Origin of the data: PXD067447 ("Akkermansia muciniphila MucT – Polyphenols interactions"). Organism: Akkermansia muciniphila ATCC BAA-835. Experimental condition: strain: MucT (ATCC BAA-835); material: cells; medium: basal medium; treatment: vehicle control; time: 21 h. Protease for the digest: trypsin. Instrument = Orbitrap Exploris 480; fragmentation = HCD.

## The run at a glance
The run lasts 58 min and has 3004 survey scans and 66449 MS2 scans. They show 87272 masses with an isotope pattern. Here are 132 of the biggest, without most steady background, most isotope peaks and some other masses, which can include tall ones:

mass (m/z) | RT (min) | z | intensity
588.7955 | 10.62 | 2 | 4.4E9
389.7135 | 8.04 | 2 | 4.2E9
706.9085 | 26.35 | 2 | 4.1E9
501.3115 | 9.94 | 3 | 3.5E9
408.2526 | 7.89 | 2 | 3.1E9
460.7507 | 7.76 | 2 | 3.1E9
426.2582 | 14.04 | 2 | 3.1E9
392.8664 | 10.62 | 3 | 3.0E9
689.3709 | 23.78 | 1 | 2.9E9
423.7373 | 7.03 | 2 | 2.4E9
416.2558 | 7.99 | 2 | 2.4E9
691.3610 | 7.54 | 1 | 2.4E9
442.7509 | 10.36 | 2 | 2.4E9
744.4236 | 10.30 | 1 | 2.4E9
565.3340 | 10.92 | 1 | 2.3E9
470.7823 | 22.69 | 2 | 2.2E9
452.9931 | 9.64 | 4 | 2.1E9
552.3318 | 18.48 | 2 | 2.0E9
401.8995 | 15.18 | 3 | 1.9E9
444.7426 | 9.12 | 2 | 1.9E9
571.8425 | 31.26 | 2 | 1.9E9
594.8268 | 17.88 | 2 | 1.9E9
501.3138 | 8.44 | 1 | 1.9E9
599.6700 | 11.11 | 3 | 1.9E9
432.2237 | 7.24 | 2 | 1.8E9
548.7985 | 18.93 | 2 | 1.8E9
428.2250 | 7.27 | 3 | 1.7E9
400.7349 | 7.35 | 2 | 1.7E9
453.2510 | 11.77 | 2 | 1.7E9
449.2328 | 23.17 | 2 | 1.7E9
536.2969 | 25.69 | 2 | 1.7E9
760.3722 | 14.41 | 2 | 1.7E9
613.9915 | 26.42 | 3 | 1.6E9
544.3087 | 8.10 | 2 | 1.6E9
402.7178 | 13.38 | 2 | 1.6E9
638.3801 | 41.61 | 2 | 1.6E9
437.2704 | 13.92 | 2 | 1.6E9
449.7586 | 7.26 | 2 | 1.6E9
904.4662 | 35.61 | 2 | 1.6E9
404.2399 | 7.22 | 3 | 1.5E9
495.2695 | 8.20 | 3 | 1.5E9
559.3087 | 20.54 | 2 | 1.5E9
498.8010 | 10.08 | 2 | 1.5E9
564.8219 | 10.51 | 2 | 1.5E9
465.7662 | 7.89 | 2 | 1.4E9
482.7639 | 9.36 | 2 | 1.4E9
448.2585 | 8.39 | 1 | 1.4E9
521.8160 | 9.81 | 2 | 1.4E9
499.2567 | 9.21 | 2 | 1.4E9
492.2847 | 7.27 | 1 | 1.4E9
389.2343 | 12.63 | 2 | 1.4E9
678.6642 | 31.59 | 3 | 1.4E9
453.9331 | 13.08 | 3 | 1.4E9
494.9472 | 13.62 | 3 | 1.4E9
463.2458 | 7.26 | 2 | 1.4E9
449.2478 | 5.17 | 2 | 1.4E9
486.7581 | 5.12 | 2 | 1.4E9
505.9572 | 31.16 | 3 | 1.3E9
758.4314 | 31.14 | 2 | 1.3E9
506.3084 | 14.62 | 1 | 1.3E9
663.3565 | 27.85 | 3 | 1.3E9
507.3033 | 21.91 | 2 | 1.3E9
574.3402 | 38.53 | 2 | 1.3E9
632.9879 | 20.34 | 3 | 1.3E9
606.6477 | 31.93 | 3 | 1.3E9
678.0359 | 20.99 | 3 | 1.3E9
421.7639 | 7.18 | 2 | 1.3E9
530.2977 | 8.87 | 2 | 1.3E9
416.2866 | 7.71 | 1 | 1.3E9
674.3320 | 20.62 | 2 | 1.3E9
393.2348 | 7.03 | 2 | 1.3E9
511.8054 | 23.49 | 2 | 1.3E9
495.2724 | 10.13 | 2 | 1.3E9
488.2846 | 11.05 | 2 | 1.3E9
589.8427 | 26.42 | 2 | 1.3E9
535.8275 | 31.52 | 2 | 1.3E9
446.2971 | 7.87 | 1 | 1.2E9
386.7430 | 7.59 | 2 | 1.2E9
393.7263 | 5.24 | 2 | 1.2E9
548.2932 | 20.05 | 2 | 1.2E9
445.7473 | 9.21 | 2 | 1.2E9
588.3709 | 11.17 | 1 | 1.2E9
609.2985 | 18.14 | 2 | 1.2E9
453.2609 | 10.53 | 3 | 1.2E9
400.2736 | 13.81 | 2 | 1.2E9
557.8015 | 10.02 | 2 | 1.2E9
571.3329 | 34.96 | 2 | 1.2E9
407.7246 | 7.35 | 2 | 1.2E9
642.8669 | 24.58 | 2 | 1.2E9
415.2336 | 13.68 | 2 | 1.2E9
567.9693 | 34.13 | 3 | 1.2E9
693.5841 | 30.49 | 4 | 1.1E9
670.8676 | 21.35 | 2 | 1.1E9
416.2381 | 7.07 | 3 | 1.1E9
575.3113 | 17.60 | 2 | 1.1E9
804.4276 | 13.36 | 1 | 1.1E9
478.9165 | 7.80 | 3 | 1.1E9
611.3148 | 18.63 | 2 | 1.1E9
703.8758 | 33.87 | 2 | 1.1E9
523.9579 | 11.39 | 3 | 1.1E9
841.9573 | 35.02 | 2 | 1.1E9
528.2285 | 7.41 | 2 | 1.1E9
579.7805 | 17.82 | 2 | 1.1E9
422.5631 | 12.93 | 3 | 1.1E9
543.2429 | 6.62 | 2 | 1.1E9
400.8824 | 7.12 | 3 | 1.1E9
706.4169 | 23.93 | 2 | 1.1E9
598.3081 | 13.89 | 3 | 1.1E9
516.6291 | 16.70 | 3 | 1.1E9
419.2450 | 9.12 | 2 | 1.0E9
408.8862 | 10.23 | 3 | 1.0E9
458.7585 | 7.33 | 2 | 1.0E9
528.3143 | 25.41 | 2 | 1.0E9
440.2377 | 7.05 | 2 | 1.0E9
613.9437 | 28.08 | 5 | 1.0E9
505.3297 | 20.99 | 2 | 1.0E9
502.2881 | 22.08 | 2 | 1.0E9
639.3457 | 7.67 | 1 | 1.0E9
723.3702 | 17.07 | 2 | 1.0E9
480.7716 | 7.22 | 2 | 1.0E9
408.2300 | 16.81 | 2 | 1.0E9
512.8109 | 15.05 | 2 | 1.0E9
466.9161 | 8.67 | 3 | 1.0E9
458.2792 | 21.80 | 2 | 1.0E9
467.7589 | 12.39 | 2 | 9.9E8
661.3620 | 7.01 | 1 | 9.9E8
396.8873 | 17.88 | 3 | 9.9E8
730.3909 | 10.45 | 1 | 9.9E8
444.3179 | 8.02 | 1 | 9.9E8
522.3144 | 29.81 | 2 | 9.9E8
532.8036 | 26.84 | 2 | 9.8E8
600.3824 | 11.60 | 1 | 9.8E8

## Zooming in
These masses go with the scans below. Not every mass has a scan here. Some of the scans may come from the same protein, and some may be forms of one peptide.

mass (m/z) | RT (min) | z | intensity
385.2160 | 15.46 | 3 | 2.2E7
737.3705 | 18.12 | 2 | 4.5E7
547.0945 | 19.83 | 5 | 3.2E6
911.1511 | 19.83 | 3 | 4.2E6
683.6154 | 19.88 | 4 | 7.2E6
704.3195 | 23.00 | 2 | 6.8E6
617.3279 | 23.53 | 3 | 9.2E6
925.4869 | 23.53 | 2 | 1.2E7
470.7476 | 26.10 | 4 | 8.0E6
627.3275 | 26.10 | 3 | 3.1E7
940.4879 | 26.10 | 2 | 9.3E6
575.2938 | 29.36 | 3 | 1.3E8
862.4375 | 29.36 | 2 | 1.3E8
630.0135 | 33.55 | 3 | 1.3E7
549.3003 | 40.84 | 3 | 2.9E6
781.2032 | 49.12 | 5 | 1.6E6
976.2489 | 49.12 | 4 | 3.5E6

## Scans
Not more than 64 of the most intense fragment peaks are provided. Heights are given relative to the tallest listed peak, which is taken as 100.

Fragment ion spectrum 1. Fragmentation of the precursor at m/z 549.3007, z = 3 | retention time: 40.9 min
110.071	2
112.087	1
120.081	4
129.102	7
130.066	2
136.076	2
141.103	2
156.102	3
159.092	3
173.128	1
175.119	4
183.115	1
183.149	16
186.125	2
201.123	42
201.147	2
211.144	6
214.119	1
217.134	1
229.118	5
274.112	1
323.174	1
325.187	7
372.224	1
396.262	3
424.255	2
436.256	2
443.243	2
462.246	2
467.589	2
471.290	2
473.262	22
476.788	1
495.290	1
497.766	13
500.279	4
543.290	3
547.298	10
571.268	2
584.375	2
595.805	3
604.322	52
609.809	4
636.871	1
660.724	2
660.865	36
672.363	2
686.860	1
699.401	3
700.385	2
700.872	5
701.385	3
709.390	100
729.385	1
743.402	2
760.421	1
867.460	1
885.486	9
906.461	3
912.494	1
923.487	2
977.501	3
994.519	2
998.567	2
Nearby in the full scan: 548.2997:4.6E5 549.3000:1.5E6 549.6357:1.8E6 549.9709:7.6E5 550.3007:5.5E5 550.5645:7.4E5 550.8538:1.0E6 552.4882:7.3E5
Assignments: y_1 +R (175.119); y_6 (760.421); y_7 +Y (923.487); y_7^2 (462.246); y_8 +A (994.519); y_8^2 (497.766); y_9^2 +V (547.298); y_10^2 +N (604.322); y_11^2 +L (660.865); y_12^2 +P (709.390); y_12^3 (473.262); b_2 +DI (229.118); y_5-NH3 (672.363); y_6-NH3 (743.402); y_7-NH3 (906.461); y_8-NH3 (977.501); y_10-NH3^2 (595.805); y_12-NH3^2 (700.872); a_2 (201.123); parent-H2O^3 (543.290); int. IP-CO (183.149); int. NV-CO (186.125); int. IP (211.144); int. NV (214.119); int. PLN (325.187); int. PLNV (424.255); int. PLNVA (495.290); Imm-R-NH3 (112.087); Imm-Y (136.076)
Likeliest peptide: DIPLNVAYAMLNRR
Match confidence: 99%

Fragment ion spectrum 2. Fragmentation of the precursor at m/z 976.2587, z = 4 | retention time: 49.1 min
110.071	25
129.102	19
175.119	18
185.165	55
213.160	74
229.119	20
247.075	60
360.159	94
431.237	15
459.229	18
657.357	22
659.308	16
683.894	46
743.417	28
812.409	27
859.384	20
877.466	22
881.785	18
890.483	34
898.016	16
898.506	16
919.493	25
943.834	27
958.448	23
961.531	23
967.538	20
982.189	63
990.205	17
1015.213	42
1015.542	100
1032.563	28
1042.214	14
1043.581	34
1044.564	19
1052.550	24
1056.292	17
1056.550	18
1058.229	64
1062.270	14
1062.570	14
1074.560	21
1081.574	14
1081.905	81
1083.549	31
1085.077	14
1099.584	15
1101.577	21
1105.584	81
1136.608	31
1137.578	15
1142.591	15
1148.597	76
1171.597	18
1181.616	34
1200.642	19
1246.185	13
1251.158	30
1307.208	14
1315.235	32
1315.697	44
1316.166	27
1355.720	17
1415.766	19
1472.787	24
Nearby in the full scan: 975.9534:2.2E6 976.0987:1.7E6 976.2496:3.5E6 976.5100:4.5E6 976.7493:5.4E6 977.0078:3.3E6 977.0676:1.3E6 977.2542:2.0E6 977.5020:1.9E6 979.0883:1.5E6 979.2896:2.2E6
Assignments: y_1 +R (175.119); y_12^2 (683.894); y_15^2 +NWK (898.016); y_17^2 +YK (1043.581); y_19^2 +AD (1136.608); y_20^2 +Q (1200.642); y_21^2 +T (1251.158); y_24^3 +SIQ (943.834); y_25^2 +D (1472.787); y_25^3 (982.189); y_26^3 +V (1015.213); y_27^3 +E (1058.229); y_28^3 +A (1081.905); y_29^3 +A (1105.584); y_30^3 +E (1148.597); y_31^3 +V (1181.616); b_2 +MD (247.075); b_3 +I (360.159); b_4 +V (459.229); b_6 +EA (659.308); b_8 +AE (859.384); b_9 +V (958.448); int. IV-CO (185.165); int. IV (213.160); int. DI (229.119); y_26^3 M+1 (1015.542)
Likeliest peptide: MDIVEAAEVDSIQTQADYKNWKPALAAIEQELRR
Match confidence: 90%

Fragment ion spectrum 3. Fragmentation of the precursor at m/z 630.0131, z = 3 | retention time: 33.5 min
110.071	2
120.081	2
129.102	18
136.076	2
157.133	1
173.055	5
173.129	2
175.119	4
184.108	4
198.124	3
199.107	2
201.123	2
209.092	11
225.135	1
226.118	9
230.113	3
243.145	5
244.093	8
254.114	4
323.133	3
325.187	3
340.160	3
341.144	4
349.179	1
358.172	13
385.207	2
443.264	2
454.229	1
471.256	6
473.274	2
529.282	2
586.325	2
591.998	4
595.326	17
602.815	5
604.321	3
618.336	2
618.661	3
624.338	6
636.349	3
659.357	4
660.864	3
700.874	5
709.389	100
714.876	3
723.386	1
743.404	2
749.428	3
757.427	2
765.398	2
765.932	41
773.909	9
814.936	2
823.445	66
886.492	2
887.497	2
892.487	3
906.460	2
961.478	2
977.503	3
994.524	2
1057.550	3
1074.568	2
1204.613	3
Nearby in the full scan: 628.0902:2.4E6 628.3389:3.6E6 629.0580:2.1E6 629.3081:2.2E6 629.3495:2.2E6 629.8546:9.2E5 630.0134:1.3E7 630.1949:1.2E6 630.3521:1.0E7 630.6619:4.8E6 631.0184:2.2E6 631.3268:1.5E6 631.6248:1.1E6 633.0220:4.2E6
Relative to scan 1, this peptide measures about 242.14 Da heavier. Shared peaks include scan 1's y_1, y_8, y_10^2, y_11^2 and y_12^2. Shifted by that mass: that scan's b_2 to 471.256 (b_4 here).
Assignments: y_1 +R (175.119); y_8 (994.524); y_10^2 +NV (604.321); y_11^2 +L (660.864); y_12^2 +P (709.389); y_13^2 +I (765.932); y_14^2 +D (823.445); y_15^2 +K (887.497); y_15^3 (591.998); b_2 +NK (243.145); b_3 +D (358.172); b_4 +I (471.256); y_6-NH3 (743.404); y_7-NH3 (906.460); y_8-NH3 (977.503); y_12-NH3^2 (700.874); y_14-NH3^2 (814.936); b_2-H2O (225.135); b_2-NH3 (226.118); b_3-H2O (340.160); b_3-NH3 (341.144); b_4-NH3 (454.229); a_4 (443.264); parent-NH3^3 (624.338); int. PLN (325.187); Imm-Y (136.076)
Likeliest peptide: NKDIPLNVAYAMLNRR
Match confidence: 99%

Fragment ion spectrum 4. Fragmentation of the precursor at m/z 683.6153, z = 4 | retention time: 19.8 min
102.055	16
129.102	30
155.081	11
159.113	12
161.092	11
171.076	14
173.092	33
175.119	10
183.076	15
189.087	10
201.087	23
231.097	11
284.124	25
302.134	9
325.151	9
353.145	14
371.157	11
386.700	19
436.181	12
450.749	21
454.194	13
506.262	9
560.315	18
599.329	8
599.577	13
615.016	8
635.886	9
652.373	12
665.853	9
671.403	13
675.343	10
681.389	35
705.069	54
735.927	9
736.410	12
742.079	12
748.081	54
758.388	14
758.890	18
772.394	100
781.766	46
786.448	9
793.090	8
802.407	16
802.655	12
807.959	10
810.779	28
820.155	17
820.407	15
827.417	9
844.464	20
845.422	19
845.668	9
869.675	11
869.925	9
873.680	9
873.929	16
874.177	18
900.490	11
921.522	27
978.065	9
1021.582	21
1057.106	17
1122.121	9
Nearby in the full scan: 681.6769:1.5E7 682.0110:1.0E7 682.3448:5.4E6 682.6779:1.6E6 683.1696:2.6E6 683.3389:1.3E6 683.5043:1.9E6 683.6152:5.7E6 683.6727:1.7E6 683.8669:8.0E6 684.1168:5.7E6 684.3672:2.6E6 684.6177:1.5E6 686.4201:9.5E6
Assignments: y_1 +R (175.119); y_5 (560.315); y_6 +D (675.343); y_7 +P (772.394); y_7^2 (386.700); y_8 +K (900.490); y_8^2 (450.749); y_14^2 (807.959); y_16^2 +NI (921.522); y_17^2 +I (978.065); y_17^3 (652.373); y_18^2 +S (1021.582); y_18^3 (681.389); y_19^2 +A (1057.106); y_19^3 (705.069); y_20^3 +E (748.081); y_21^3 +T (781.766); y_22^3 +S (810.779); y_23^3 +T (844.464); b_2 +EA (201.087); b_3 +T (302.134); b_2-H2O (183.076); b_3-H2O (284.124); b_4-H2O (371.157); a_1 (102.055); a_2 (173.092); int. TS-CO (161.092); int. TS-H2O (171.076); int. TS (189.087); int. TE (231.097)
Likeliest peptide: EATSTEASINIARPYVKKPDTVANR
Match confidence: 99%

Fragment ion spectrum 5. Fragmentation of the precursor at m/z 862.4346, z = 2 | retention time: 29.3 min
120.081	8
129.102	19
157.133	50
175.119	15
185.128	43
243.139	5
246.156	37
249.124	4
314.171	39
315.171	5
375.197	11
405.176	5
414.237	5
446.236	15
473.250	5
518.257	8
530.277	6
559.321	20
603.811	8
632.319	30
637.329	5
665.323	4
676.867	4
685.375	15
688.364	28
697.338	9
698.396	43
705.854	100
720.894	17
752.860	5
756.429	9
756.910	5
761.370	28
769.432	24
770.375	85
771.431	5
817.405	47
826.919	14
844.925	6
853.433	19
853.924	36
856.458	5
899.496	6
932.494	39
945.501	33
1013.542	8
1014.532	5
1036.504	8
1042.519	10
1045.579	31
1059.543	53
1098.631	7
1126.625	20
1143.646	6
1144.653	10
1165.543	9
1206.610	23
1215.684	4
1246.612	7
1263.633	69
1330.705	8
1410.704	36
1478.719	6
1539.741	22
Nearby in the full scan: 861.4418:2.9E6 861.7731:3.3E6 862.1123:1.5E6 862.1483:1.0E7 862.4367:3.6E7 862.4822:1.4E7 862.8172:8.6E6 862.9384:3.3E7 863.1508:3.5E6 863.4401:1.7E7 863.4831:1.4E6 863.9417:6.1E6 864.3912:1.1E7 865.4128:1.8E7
Assignments: y_1 +R (175.119); y_2 +A (246.156); y_3 +E (375.197); y_4 +A (446.236); y_5 +L (559.321); y_6 +E (688.364); y_7 +E (817.405); y_8 +K (945.501); y_8^2 (473.250); y_9 +N (1059.543); y_9^2 (530.277); y_10 +F (1206.610); y_10^2 (603.811); y_11 +G (1263.633); y_11^2 (632.319); y_12 +F (1410.704); y_12^2 (705.854); y_13 +E (1539.741); y_13^2 (770.375); y_14^2 +I (826.919); b_2 +AI (185.128); b_3 +E (314.171); b_5 +FG (518.257); b_6 +F (665.323); b_9 +NKE (1036.504); b_10 +E (1165.543); b_13 +LAE (1478.719); y_9-NH3 (1042.519); y_11-NH3 (1246.612); y_12-NH3^2 (697.338); b_7-H2O (761.370); a_2 (157.133); parent-H2O^2 (853.433); parent-NH3^2 (853.924); Imm-F (120.081)
Likeliest peptide: AIEFGFNKEELAEAR
Match confidence: 99%
Further peaks fit a co-eluting peptide: ASLTIREQNLKDAVLYAPGNGVVR, 3+, precursor 862.15. Ions: y_7 (698.396); y_8 (769.432); b_7 (771.431); b_8 (899.496); y_9 (932.494); b_9 (1013.542); y_10 (1045.579); b_10 (1126.625); y_11 (1144.653); y_12 (1215.684); y_13 (1330.705)

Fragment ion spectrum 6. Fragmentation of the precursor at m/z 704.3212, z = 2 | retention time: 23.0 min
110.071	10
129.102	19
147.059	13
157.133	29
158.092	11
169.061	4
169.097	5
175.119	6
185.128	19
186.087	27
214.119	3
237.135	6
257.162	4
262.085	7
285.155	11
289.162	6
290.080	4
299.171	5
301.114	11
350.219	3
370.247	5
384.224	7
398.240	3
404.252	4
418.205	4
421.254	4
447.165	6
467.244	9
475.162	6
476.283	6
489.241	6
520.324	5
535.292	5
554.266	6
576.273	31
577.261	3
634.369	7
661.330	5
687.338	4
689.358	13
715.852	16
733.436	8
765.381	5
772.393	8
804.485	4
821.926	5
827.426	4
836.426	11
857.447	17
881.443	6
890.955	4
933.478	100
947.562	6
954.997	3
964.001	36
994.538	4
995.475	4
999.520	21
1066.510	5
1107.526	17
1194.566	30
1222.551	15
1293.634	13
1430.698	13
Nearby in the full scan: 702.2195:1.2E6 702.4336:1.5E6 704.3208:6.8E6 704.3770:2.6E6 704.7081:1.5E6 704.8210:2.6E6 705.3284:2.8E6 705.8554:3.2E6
Assignments: y_1 +R (175.119); y_3 +GG (289.162); y_4 +E (418.205); y_5 +A (489.241); y_6 +S (576.273); y_7 +I (689.358); y_8 +F (836.426); y_9 +P (933.478); y_9^2 (467.244); y_10 +C[Propionamide] (1107.526); y_10^2 (554.266); y_11 +D (1222.551); b_2 +NA (186.087); b_3 +D (301.114); b_4 +C[Propionamide] (475.162); b_2-NH3 (169.061); a_2 (158.092); a_4 (447.165); int. DC[Propionamide]-CO (262.085); int. DC[Propionamide] (290.080)
Likeliest peptide: NADC[Propionamide]PFISAEGGR
Match confidence: 90%

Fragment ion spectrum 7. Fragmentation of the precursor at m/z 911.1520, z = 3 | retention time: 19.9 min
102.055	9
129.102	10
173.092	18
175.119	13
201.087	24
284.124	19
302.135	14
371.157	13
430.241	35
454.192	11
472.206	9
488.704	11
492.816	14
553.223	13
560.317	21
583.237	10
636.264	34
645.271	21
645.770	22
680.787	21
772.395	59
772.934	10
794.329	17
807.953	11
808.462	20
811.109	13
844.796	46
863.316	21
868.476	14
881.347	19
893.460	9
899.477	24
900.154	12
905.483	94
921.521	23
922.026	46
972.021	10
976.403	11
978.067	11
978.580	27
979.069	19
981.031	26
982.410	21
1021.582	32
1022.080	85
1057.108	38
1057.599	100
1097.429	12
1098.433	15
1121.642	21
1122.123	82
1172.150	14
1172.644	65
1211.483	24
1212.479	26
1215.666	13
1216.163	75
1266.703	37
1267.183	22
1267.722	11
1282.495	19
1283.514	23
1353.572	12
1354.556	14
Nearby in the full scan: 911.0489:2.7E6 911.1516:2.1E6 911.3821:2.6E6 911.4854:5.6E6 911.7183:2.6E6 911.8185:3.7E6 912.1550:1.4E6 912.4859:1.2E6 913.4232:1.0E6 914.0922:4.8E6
The same neutral mass as scan 4, at another charge and at about the same time. Recurring here: scan 4's y_1, y_5, y_7, y_14^2, y_16^2, y_17^2, y_18^2 and y_19^2.
Assignments: y_1 +R (175.119); y_5 (560.317); y_7 +PD (772.395); y_14^2 (807.953); y_16^2 +NI (921.521); y_17^2 +I (978.067); y_18^2 +S (1021.582); y_19^2 +A (1057.108); y_21^2 +TE (1172.150); y_22^2 +S (1215.666); b_2 +EA (201.087); b_3 +T (302.135); b_3-H2O (284.124); b_4-H2O (371.157); b_5-H2O (472.206); b_18-NH3^2 (972.021); a_1 (102.055); a_2 (173.092); parent-NH3^3 (905.483); y_16^2 M+1 (922.026)
Likeliest peptide: EATSTEASINIARPYVKKPDTVANR
Match confidence: 90%

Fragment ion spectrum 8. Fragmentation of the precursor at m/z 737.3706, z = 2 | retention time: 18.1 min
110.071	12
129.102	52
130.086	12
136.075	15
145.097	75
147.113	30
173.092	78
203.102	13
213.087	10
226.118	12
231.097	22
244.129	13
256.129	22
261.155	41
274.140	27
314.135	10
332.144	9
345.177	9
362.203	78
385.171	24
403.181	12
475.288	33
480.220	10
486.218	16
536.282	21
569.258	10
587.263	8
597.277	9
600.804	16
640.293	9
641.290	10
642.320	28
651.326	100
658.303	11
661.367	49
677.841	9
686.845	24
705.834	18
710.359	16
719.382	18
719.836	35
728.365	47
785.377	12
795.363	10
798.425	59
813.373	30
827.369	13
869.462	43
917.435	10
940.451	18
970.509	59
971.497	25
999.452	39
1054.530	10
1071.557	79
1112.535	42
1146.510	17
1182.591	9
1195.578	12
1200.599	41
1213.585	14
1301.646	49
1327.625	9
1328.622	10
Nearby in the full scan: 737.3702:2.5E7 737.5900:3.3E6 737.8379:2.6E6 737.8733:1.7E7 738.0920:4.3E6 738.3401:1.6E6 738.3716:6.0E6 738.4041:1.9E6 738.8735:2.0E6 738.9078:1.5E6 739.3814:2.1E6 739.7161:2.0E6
Assignments: y_1 +K (147.113); y_2 +N (261.155); y_3 +T (362.203); y_4 +I (475.288); y_5 +W (661.367); y_6 +H (798.425); y_7 +A (869.462); y_8 +T (970.509); y_9 +T (1071.557); y_9^2 (536.282); y_10 +E (1200.599); y_10^2 (600.804); y_11 +T (1301.646); y_11^2 (651.326); y_12^2 +A (686.845); b_2 +TA (173.092); b_3 +T (274.140); b_4 +E (403.181); b_8 (813.373); b_9 +W (999.452); b_10 +I (1112.535); b_11 +T (1213.585); b_12 +N (1327.625); y_1-H2O (129.102); y_1-NH3 (130.086); y_2-NH3 (244.129); y_3-NH3 (345.177); y_9-NH3 (1054.530); y_10-H2O (1182.591); y_11-H2O^2 (642.320); y_12-H2O^2 (677.841); b_3-H2O (256.129); b_4-H2O (385.171); b_5-H2O (486.218); b_6-H2O (587.263); b_7-H2O (658.303); b_8-H2O (795.363); b_11-H2O (1195.578); a_2 (145.097); a_8 (785.377); parent-H2O^2 (728.365); int. TT (203.102); int. TE-H2O (213.087); int. TE (231.097); int. TET-H2O (314.135); int. TET (332.144); Imm-H (110.071); b_12 M+1 (1328.622)
Likeliest peptide: TATETTAHWITNK
Match confidence: 99%

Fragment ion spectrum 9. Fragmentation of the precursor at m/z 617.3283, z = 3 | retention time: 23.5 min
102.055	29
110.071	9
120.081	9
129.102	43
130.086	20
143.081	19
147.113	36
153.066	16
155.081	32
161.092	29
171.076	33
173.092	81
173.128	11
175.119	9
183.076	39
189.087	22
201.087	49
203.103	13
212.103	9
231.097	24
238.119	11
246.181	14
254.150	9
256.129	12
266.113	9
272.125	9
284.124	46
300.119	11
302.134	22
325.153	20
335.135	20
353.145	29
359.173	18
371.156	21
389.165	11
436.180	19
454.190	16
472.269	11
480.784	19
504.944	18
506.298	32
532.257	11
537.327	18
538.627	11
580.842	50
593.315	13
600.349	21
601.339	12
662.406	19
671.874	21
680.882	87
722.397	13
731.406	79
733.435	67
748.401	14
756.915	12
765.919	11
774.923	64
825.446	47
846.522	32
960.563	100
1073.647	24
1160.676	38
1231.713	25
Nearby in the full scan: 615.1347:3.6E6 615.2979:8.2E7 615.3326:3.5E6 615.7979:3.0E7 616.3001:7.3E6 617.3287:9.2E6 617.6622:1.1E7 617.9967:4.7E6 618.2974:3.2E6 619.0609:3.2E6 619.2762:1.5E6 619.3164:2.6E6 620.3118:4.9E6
Compared with scan 4, this peptide measures about 881.47 Da lighter. The peaks in common include that scan's b_2 and b_3. Shifted by that mass, divided by the ion's charge: that scan's y_16^2 to 480.784 (y_8^2 here), y_17^2 to 537.327 (y_9^2 here), y_18^2 to 580.842 (y_10^2 here).
Assignments: y_1 +K (147.113); y_2 +V (246.181); y_4 +PY (506.298); y_6 +AR (733.435); y_7 +I (846.522); y_8 +N (960.563); y_8^2 (480.784); y_9 +I (1073.647); y_9^2 (537.327); y_10 +S (1160.676); y_10^2 (580.842); y_11 +A (1231.713); y_12^2 +E (680.882); y_13^2 +T (731.406); y_14^2 +S (774.923); y_15^2 +T (825.446); b_2 +EA (201.087); b_3 +T (302.134); b_4 +S (389.165); y_1-H2O (129.102); y_1-NH3 (130.086); y_8-NH3^2 (472.269); y_12-H2O^2 (671.874); y_13-H2O^2 (722.397); y_14-H2O^2 (765.919); b_2-H2O (183.076); b_3-H2O (284.124); b_4-H2O (371.156); a_1 (102.055); a_2 (173.092); int. TS-CO (161.092); int. TS-H2O (171.076); int. TS (189.087); int. TE-CO (203.103); int. TE (231.097)
Likeliest peptide: EATSTEASINIARPYVK
Match confidence: 99%

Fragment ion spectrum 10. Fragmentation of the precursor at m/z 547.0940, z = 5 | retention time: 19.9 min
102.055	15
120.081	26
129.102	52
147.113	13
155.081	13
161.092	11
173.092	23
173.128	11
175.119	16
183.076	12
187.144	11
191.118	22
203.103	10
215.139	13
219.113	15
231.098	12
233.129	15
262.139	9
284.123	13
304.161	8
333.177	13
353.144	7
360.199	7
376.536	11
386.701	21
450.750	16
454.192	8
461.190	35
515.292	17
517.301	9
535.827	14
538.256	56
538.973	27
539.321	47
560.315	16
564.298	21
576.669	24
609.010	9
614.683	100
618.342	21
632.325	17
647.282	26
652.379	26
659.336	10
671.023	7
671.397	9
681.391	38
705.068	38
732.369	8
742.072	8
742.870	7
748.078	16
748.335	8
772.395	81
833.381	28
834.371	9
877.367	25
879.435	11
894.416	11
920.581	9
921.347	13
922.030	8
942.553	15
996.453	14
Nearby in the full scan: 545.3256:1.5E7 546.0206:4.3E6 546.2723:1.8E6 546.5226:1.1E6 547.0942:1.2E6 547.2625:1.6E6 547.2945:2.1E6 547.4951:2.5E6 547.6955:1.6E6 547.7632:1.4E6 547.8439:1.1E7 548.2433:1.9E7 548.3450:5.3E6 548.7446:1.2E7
The same neutral mass as scan 7, at another charge and at about the same time. The peaks in common include that scan's y_1, y_5 and y_7.
Assignments: y_1 +R (175.119); y_3 +AN (360.199); y_5 +TV (560.315); y_7 +PD (772.395); y_7^2 (386.701); y_8^2 +K (450.750); y_13^3 (515.292); y_14^3 +A (538.973); y_15^3 +I (576.669); y_16^3 +N (614.683); y_17^3 +I (652.379); y_18^3 +S (681.391); y_19^3 +A (705.068); y_20^3 +E (748.078); b_2-H2O (183.076); b_3-H2O (284.123); a_1 (102.055); a_2 (173.092); int. TE-CO (203.103); int. TE (231.098)
Likeliest peptide: EATSTEASINIARPYVKKPDTVANR
Match confidence: 99%

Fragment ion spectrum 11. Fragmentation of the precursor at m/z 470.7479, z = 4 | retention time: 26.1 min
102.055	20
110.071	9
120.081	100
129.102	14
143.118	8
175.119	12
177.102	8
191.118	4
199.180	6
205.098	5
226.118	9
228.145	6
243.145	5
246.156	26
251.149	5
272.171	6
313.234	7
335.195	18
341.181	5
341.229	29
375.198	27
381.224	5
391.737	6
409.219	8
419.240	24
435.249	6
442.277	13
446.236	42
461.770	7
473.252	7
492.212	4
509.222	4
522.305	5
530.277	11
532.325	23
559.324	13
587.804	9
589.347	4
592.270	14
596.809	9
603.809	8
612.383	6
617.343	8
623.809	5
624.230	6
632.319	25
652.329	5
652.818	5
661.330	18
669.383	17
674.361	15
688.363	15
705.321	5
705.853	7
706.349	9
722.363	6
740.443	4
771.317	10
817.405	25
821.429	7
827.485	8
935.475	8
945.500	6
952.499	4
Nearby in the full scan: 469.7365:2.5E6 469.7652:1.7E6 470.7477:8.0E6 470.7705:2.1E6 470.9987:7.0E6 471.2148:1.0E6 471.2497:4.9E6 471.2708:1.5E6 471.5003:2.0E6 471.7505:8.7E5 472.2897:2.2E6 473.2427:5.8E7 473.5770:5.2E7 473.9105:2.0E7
Relative to scan 5, this peptide measures about 156.11 Da heavier. Shared peaks include that scan's y_6, y_7, y_8, y_8^2, y_9^2, y_10^2, y_11^2 and y_12^2. Moved by the same mass: scan 5's b_2 to 341.229 (b_3 here), b_5 to 674.361 (b_6 here), b_6 to 821.429 (b_7 here).
Assignments: y_1 +R (175.119); y_2 +A (246.156); y_3 +E (375.198); y_4 +A (446.236); y_5 +L (559.324); y_6 +E (688.363); y_7 +E (817.405); y_8 +K (945.500); y_8^2 (473.252); y_9^2 +N (530.277); y_10^2 +F (603.809); y_11^2 +G (632.319); y_12^2 +F (705.853); b_2 +RA (228.145); b_3 +I (341.229); b_5 +EF (617.343); b_6 +G (674.361); b_7 +F (821.429); b_8 +N (935.475); b_10^2 +KE (596.809); b_11^2 +E (661.330); y_11-NH3^2 (623.809); b_10-H2O^2 (587.804); b_11-H2O^2 (652.329); b_11-NH3^2 (652.818); a_3 (313.234); a_5 (589.347); int. FG-CO (177.102); int. FG (205.098); int. NK (243.145); Imm-E (102.055); Imm-F (120.081); y_12^2 M+1 (706.349)
Likeliest peptide: RAIEFGFNKEELAEAR
Match confidence: 99%

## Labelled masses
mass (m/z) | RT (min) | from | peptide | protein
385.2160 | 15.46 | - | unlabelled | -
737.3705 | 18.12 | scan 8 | TATETTAHWITNK | Peptidase M16 domain protein (B2UPD6)
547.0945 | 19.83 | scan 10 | EATSTEASINIARPYVKKPDTVANR | Peptidase M16 domain protein (B2UPD6)
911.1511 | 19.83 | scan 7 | EATSTEASINIARPYVKKPDTVANR | Peptidase M16 domain protein (B2UPD6)
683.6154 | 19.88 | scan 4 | EATSTEASINIARPYVKKPDTVANR | Peptidase M16 domain protein (B2UPD6)
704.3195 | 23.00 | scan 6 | NADC[Propionamide]PFISAEGGR | Peptidase M16 domain protein (B2UPD6)
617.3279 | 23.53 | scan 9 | EATSTEASINIARPYVK | Peptidase M16 domain protein (B2UPD6)
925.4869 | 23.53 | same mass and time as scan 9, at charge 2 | EATSTEASINIARPYVK | Peptidase M16 domain protein (B2UPD6)
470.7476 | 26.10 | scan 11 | RAIEFGFNKEELAEAR | Peptidase M16 domain protein (B2UPD6)
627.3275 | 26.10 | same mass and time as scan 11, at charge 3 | RAIEFGFNKEELAEAR | Peptidase M16 domain protein (B2UPD6)
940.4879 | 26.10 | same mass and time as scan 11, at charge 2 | RAIEFGFNKEELAEAR | Peptidase M16 domain protein (B2UPD6)
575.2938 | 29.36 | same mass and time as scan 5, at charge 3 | AIEFGFNKEELAEAR | Peptidase M16 domain protein (B2UPD6)
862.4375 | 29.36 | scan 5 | AIEFGFNKEELAEAR | Peptidase M16 domain protein (B2UPD6)
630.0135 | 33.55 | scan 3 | NKDIPLNVAYAMLNRR | Peptidase M16 domain protein (B2UPD6)
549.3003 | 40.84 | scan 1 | DIPLNVAYAMLNRR | Peptidase M16 domain protein (B2UPD6)
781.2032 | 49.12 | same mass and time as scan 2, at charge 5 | MDIVEAAEVDSIQTQADYKNWKPALAAIEQELRR | Peptidase M16 domain protein (B2UPD6)
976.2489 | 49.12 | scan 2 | MDIVEAAEVDSIQTQADYKNWKPALAAIEQELRR | Peptidase M16 domain protein (B2UPD6)

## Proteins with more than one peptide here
- Scans 1, 2, 3, 4, 5, 6, 7, 8, 9, 10 and 11: 9 peptides of Peptidase M16 domain protein (Amuc_0576, B2UPD6). These scans cover residues 244-297 and 304-365 of its 1442 residues.